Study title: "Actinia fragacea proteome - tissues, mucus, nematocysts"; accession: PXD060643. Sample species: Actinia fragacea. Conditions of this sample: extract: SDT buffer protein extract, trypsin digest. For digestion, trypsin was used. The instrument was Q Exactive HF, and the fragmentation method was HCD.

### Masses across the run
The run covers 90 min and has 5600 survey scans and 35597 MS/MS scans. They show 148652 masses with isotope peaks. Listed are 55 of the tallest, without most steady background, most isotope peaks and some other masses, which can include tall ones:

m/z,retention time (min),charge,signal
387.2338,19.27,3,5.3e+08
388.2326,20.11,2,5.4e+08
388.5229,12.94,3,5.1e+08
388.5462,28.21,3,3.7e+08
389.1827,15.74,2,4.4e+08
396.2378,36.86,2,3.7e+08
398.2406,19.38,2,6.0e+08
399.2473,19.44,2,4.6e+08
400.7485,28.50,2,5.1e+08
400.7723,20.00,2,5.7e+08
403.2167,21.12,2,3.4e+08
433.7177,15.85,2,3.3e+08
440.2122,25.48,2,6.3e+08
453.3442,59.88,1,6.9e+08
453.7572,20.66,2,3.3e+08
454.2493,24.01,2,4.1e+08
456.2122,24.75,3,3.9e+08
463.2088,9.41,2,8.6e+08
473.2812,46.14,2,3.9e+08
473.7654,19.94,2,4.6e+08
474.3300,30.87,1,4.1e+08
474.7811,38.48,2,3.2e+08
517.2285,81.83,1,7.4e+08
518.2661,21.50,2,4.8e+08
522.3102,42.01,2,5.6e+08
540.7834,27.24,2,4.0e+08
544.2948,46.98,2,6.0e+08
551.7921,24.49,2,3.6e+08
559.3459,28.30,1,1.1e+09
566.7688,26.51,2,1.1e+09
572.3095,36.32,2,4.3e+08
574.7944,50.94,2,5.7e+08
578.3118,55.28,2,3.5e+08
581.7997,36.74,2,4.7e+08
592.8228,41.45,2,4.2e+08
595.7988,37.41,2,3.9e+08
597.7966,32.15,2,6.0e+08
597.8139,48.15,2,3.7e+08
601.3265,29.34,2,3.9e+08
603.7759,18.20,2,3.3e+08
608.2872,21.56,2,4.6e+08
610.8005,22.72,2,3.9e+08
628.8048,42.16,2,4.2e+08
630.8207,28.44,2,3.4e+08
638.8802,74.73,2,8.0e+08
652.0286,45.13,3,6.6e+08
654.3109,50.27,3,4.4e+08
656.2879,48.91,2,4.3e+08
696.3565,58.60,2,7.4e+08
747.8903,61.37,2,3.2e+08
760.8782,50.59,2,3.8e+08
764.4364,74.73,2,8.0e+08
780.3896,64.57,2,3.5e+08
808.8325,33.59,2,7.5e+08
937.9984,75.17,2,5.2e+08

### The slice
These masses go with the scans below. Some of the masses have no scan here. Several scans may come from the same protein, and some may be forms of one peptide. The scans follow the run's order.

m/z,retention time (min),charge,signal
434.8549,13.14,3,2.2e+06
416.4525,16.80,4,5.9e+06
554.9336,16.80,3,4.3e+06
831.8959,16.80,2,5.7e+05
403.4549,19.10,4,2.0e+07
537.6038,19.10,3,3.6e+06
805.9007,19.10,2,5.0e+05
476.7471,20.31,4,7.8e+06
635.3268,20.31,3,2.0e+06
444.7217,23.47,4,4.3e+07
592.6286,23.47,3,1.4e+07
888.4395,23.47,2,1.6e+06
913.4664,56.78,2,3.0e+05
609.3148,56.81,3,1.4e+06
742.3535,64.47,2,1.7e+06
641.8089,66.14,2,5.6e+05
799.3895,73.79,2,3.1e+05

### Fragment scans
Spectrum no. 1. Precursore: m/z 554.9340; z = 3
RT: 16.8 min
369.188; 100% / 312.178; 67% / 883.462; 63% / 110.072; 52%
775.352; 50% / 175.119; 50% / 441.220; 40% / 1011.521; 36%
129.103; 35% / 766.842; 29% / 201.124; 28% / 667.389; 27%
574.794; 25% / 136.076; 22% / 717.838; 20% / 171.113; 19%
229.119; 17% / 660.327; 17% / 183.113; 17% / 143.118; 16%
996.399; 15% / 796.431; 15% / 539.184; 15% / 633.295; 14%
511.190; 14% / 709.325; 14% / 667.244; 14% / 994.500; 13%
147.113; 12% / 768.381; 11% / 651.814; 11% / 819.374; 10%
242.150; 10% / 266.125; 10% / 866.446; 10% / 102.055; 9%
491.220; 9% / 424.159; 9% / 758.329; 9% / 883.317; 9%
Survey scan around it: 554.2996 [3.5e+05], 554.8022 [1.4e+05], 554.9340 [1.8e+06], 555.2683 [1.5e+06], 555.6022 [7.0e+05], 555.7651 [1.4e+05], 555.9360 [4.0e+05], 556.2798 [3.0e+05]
Peak identities: 175.119 y1 +R, 312.178 y2 +H, 441.220 y3 +E, 667.389 y5 +LI, 796.431 y6 +E, 883.462 y7 +S, 1011.521 y8 +Q, 574.794 y9++ +H, 660.327 y11++ +GN, 717.838 y12++ +D, 775.352 y13++ +D, 229.119 b2 +ID, 996.399 b9, 994.500 y8-NH3, 651.814 y11-NH3++, 709.325 y12-NH3++, 766.842 y13-NH3++, 201.124 a2, 266.125 internal HQ, 424.159 internal DGNH, 102.055 imm E, 110.072 imm H
Peptide call: IDDGNHQSELIEHR, 99%

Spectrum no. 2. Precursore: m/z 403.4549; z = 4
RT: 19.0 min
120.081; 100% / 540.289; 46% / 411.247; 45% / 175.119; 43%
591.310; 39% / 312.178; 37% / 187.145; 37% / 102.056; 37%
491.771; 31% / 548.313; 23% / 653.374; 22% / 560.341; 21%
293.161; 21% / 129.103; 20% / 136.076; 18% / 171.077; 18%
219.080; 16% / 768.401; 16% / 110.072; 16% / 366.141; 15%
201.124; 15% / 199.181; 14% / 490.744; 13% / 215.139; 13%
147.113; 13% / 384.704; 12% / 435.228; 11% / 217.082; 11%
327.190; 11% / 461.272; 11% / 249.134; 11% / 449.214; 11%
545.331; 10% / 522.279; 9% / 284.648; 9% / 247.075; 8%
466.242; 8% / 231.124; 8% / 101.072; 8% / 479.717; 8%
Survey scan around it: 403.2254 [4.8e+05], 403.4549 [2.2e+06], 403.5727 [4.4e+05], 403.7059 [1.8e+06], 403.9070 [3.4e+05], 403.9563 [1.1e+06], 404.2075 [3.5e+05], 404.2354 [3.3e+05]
Peak identities: 175.119 y1 +R, 312.178 y2 +H, 411.247 y3 +V, 540.289 y4 +E, 653.374 y5 +L, 327.190 y5++, 768.401 y6 +D, 384.704 y6++, 435.228 y7++ +T, 449.214 y11+++, 466.242 b4, 479.717 b8++, 522.279 y4-H2O, 490.744 y8-H2O++, 249.134 b2-NH3, 217.082 internal TD, 102.056 imm E, 110.072 imm H, 120.081 imm F
Peptide call: KHEAFETDLEVHR, 99%

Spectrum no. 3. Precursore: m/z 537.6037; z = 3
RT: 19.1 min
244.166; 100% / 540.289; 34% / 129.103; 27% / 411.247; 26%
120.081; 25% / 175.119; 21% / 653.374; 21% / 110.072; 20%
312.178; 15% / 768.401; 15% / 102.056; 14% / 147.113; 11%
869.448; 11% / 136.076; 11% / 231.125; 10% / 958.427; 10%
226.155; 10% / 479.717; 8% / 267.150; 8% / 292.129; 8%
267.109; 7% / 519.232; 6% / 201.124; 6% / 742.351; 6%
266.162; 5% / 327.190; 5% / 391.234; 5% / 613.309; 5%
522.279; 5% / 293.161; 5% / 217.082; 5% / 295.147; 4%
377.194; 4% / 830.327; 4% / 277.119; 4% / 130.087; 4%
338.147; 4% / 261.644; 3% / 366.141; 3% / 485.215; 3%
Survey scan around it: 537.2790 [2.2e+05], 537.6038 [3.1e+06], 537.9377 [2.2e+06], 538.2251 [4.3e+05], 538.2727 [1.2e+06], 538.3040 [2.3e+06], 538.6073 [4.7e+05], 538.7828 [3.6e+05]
The same neutral mass as scan 2, at another charge and at about the same time. Shared peaks include scan 2's b8++, y1, y2, y3, y4, y5, y5++ and y6.
Peak identities: 175.119 y1 +R, 312.178 y2 +H, 411.247 y3 +V, 540.289 y4 +E, 653.374 y5 +L, 327.190 y5++, 768.401 y6 +D, 869.448 y7 +T, 266.162 b2 +KH, 613.309 b5 +EAF, 742.351 b6 +E, 958.427 b8 +TD, 479.717 b8++, 522.279 y4-H2O, 261.644 y4-H2O++, 377.194 b3-H2O, 217.082 internal TD, 267.109 internal HE, 277.119 internal FE, 338.147 internal HEA, 485.215 internal HEAF, 102.056 imm E, 110.072 imm H, 120.081 imm F
Peptide call: KHEAFETDLEVHR, 99%

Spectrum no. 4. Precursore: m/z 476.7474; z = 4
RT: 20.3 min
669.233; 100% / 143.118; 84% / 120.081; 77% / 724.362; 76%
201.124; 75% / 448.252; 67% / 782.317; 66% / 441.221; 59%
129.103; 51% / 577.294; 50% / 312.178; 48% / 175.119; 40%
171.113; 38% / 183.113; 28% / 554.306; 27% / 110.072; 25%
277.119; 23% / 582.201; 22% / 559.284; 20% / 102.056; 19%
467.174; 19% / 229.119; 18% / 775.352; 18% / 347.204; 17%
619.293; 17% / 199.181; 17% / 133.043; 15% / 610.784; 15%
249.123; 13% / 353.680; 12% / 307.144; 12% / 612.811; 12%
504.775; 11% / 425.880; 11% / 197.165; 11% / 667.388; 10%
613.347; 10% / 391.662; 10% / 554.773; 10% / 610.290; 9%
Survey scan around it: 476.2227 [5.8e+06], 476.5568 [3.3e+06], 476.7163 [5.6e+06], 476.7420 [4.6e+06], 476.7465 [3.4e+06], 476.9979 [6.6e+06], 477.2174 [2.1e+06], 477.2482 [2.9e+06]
Relative to scan 1, this peptide measures about 241.18 Da heavier. The peaks in common include scan 1's y1, y2, y3, y5 and y13++.
Peak identities: 175.119 y1 +R, 312.178 y2 +H, 441.221 y3 +E, 554.306 y4 +I, 667.388 y5 +L, 775.352 y13++, 554.773 b10++, 619.293 b11++ +E, 577.294 b15+++, 610.290 b11-H2O++, 610.784 b11-NH3++, 102.056 imm E, 110.072 imm H
Peptide call: KLIDDGNHQSELIEHR, 90%

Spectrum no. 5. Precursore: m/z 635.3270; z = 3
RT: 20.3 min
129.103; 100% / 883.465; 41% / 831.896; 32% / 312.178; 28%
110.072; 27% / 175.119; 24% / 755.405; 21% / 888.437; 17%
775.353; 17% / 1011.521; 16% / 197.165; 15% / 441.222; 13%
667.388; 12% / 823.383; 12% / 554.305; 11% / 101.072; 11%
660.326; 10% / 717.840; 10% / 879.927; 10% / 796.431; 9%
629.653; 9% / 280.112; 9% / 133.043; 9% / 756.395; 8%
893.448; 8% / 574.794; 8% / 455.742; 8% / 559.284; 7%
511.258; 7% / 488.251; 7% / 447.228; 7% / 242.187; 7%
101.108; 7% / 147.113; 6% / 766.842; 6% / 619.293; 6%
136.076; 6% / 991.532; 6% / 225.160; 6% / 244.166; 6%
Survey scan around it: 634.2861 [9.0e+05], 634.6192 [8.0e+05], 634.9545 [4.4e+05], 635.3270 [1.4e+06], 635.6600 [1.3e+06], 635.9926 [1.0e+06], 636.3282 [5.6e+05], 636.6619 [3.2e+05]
Same neutral mass as scan 4, in a different charge state and at about the same time. Shared peaks include that scan's b11++, y1, y2, y3, y4, y5 and y13++.
Peak identities: 175.119 y1 +R, 312.178 y2 +H, 441.222 y3 +E, 554.305 y4 +I, 667.388 y5 +L, 796.431 y6 +E, 883.465 y7 +S, 1011.521 y8 +Q, 574.794 y9++ +H, 660.326 y11++ +GN, 717.840 y12++ +D, 775.353 y13++ +D, 831.896 y14++ +I, 888.437 y15++ +L, 242.187 b2 +KL, 756.395 b7, 893.448 b8 +H, 447.228 b8++, 511.258 b9++ +Q, 619.293 b11++ +SE, 766.842 y13-NH3++, 823.383 y14-NH3++, 879.927 y15-NH3++, 225.160 b2-NH3, 101.108 a1, 629.653 precursor-NH3+++, 101.072 imm Q, 110.072 imm H
Peptide call: KLIDDGNHQSELIEHR, 99%

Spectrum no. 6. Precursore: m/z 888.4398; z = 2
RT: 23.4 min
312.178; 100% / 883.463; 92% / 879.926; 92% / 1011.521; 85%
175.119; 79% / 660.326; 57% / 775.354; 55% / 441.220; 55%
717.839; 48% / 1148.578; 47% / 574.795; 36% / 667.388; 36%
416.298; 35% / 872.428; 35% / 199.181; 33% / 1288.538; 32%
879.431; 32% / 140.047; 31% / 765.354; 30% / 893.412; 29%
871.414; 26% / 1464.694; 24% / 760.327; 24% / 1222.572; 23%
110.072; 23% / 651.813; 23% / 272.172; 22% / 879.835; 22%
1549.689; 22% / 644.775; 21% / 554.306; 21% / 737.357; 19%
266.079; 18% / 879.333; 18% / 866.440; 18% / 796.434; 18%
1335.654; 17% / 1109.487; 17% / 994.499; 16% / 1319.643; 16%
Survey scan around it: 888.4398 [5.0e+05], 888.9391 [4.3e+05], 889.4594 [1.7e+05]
Compared with scan 1, the neutral mass is about 113.08 Da heavier. Shared peaks include scan 1's y5, y6, y7, y8, y9++, y11++, y12++ and y13++. Moved by the same mass: that scan's b9 to 1109.487 (b10 here).
Peak identities: 175.119 y1 +R, 312.178 y2 +H, 441.220 y3 +E, 554.306 y4 +I, 667.388 y5 +L, 796.434 y6 +E, 883.463 y7 +S, 1011.521 y8 +Q, 1148.578 y9 +H, 574.795 y9++, 1319.643 y11 +GN, 660.326 y11++, 717.839 y12++ +D, 1549.689 y13 +D, 775.354 y13++, 765.354 b7, 893.412 b8 +Q, 1109.487 b10 +SE, 1222.572 b11 +L, 1335.654 b12 +I, 1464.694 b13 +E, 866.440 y7-NH3, 994.499 y8-NH3, 651.813 y11-NH3++, 199.181 a2, 737.357 a7, 879.431 precursor-H2O++, 879.926 precursor-NH3++, 110.072 imm H
Peptide call: LIDDGNHQSELIEHR, 99%

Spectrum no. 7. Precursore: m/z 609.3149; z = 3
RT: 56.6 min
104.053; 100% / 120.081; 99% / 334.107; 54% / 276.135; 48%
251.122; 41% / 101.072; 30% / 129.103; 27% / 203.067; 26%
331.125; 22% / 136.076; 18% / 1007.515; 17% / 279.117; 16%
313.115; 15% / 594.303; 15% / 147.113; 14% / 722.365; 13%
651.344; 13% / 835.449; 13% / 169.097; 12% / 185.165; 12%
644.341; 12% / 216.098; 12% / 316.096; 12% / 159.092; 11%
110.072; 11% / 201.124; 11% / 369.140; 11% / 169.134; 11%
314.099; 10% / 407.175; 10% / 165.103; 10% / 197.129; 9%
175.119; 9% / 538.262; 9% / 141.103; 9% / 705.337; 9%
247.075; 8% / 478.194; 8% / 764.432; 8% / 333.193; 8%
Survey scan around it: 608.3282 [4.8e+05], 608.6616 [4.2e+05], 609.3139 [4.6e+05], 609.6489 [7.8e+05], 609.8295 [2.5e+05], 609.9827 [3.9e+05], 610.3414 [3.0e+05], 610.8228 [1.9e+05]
Peak identities: 147.113 y1 +K, 333.193 y2 +W, 594.303 y4 +FN, 722.365 y5 +Q, 835.449 y6 +L, 129.103 y1-H2O, 705.337 y5-NH3, 101.072 imm Q, 120.081 imm F, 159.092 imm W
Peptide call: TKLNDNSAFLQFNWK, 90%

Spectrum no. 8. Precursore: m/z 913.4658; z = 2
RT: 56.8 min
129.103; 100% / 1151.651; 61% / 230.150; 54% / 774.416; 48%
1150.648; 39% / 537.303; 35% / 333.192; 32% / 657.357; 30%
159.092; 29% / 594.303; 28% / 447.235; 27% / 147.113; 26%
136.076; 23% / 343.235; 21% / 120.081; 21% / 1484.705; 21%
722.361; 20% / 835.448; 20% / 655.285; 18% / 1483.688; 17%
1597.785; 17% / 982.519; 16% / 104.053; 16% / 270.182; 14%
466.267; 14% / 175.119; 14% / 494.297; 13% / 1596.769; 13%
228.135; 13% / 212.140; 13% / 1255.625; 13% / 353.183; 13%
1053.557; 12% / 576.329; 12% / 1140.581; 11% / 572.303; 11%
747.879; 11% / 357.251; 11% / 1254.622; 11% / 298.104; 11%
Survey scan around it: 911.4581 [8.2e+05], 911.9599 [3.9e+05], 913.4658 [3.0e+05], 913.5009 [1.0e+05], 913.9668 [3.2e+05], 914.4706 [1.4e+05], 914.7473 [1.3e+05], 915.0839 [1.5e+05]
The same neutral mass as scan 7, at another charge and at about the same time. Shared peaks include that scan's y1, y2, y4, y5 and y6.
Peak identities: 147.113 y1 +K, 333.192 y2 +W, 447.235 y3 +N, 594.303 y4 +F, 722.361 y5 +Q, 835.448 y6 +L, 982.519 y7 +F, 1053.557 y8 +A, 1140.581 y9 +S, 1254.622 y10 +N, 1483.688 y12 +ND, 1596.769 y13 +L, 230.150 b2 +TK, 343.235 b3 +L, 572.303 b5 +ND, 129.103 y1-H2O, 212.140 b2-H2O, 228.135 internal LN, 120.081 imm F, 159.092 imm W, 1255.625 y10 M+1, 1597.785 y13 M+1
Peptide call: TKLNDNSAFLQFNWK, 99%

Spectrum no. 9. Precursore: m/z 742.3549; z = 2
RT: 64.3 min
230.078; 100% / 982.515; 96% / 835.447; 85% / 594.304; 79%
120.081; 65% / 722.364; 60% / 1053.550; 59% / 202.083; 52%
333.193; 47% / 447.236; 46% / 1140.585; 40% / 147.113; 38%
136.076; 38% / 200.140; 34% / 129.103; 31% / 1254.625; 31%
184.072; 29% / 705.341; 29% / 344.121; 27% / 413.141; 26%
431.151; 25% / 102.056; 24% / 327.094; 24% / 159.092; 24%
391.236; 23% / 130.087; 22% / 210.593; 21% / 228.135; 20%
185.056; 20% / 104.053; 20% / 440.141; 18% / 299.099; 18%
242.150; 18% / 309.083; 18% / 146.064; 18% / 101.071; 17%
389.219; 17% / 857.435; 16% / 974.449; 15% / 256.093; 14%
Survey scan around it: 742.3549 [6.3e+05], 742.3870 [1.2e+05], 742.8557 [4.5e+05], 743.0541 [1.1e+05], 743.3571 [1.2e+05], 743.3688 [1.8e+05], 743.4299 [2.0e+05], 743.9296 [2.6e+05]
Relative to scan 8, this peptide measures about 342.22 Da lighter. The peaks in common include scan 8's y3, y4, y5, y6, y7, y8, y9 and y10. Shifted by that mass: that scan's b5 to 230.078 (b2 here).
Peak identities: 147.113 y1 +K, 333.193 y2 +W, 447.236 y3 +N, 594.304 y4 +F, 722.364 y5 +Q, 835.447 y6 +L, 982.515 y7 +F, 1053.550 y8 +A, 1140.585 y9 +S, 1254.625 y10 +N, 230.078 b2 +ND, 344.121 b3 +N, 431.151 b4 +S, 129.103 y1-H2O, 130.087 y1-NH3, 705.341 y5-NH3, 327.094 b3-NH3, 413.141 b4-H2O, 202.083 a2, 242.150 internal LQ, 389.219 internal FLQ, 101.071 imm Q, 120.081 imm F, 159.092 imm W
Peptide call: NDNSAFLQFNWK, 99%

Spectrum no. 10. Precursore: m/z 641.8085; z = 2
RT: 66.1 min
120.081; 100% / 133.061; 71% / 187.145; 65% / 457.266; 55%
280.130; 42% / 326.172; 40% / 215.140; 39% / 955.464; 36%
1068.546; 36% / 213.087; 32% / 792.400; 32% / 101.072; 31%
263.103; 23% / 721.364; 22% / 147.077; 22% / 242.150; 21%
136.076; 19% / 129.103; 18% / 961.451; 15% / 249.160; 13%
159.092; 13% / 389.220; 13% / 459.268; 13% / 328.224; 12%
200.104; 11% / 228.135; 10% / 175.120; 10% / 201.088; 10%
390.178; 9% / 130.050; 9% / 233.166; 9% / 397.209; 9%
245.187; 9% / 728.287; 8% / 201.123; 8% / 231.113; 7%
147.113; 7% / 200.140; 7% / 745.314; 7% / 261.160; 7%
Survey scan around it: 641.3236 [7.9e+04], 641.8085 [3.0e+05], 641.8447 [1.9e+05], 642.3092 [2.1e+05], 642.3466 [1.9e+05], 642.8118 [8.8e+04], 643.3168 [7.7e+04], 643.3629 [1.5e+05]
Peak identities: 133.061 y1 +N, 280.130 y2 +F, 228.135 b2 +LN, 263.103 y2-NH3, 390.178 y3-H2O, 745.314 b7-NH3, 200.140 a2, 389.220 internal FLQ, 101.072 imm Q, 120.081 imm F
Peptide call: LNDNSAFLQFN, 70%

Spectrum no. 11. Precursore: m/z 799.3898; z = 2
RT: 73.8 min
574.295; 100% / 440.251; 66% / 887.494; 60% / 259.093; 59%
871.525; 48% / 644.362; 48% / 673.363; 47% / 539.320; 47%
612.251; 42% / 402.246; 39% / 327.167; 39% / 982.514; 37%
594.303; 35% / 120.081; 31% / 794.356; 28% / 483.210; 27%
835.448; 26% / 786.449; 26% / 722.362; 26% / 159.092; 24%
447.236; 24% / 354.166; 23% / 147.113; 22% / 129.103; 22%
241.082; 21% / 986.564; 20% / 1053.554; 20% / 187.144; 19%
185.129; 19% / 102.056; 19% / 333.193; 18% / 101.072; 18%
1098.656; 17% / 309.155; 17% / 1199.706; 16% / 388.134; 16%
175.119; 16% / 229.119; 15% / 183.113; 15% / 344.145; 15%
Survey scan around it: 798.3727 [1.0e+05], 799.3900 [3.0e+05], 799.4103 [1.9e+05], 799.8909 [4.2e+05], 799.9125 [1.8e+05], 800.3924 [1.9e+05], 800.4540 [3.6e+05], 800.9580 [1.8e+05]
Compared with scan 9, this peptide measures about 114.07 Da heavier. The peaks in common include that scan's y1, y2, y3, y4, y5, y6, y7 and y8. Moved by the same mass: that scan's b2 to 344.145 (b3 here).
Peak identities: 147.113 y1 +K, 333.193 y2 +W, 447.236 y3 +N, 594.303 y4 +F, 722.362 y5 +Q, 835.448 y6 +L, 982.514 y7 +F, 1053.554 y8 +A, 229.119 b2 +LN(deam), 344.145 b3 +D, 129.103 y1-H2O, 101.072 imm Q, 120.081 imm F, 159.092 imm W
Peptide call: LN(deam)DNSAFLQFNWK, 99%

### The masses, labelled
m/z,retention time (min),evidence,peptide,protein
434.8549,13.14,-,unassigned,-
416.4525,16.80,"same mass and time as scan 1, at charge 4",IDDGNHQSELIEHR,"Spectrin alpha chain, non-erythrocytic 1-like (A0A6P8J9G7)"
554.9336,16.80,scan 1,IDDGNHQSELIEHR,"Spectrin alpha chain, non-erythrocytic 1-like (A0A6P8J9G7)"
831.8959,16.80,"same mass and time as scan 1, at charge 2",IDDGNHQSELIEHR,"Spectrin alpha chain, non-erythrocytic 1-like (A0A6P8J9G7)"
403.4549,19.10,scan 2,KHEAFETDLEVHR,"Spectrin alpha chain, non-erythrocytic 1-like (A0A6P8J9G7)"
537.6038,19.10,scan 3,KHEAFETDLEVHR,"Spectrin alpha chain, non-erythrocytic 1-like (A0A6P8J9G7)"
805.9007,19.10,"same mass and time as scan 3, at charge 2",KHEAFETDLEVHR,"Spectrin alpha chain, non-erythrocytic 1-like (A0A6P8J9G7)"
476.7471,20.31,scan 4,KLIDDGNHQSELIEHR,"Spectrin alpha chain, non-erythrocytic 1-like (A0A6P8J9G7)"
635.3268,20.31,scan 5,KLIDDGNHQSELIEHR,"Spectrin alpha chain, non-erythrocytic 1-like (A0A6P8J9G7)"
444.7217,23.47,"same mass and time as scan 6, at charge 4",LIDDGNHQSELIEHR,"Spectrin alpha chain, non-erythrocytic 1-like (A0A6P8J9G7)"
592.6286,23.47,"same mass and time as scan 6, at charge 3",LIDDGNHQSELIEHR,"Spectrin alpha chain, non-erythrocytic 1-like (A0A6P8J9G7)"
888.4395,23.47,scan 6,LIDDGNHQSELIEHR,"Spectrin alpha chain, non-erythrocytic 1-like (A0A6P8J9G7)"
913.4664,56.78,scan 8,TKLNDNSAFLQFNWK,"Spectrin alpha chain, non-erythrocytic 1-like (A0A6P8J9G7)"
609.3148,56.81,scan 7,TKLNDNSAFLQFNWK,"Spectrin alpha chain, non-erythrocytic 1-like (A0A6P8J9G7)"
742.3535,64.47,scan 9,NDNSAFLQFNWK,"Spectrin alpha chain, non-erythrocytic 1-like (A0A6P8J9G7)"
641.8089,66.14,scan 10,LNDNSAFLQFN (uncertain),"Spectrin alpha chain, non-erythrocytic 1-like (A0A6P8J9G7), if the peptide is right"
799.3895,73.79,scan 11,LN(deam)DNSAFLQFNWK,"Spectrin alpha chain, non-erythrocytic 1-like (A0A6P8J9G7)"

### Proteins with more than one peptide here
- Scans 1, 2, 3, 4, 5, 6, 7, 8, 9 and 11: 7 peptides of Spectrin alpha chain, non-erythrocytic 1-like (LOC116308157, A0A6P8J9G7, Actinia tenebrosa). These scans cover residues 1857-1869, 1881-1896 and 1916-1930 of its 2414 residues. Scan 10 may belong here too.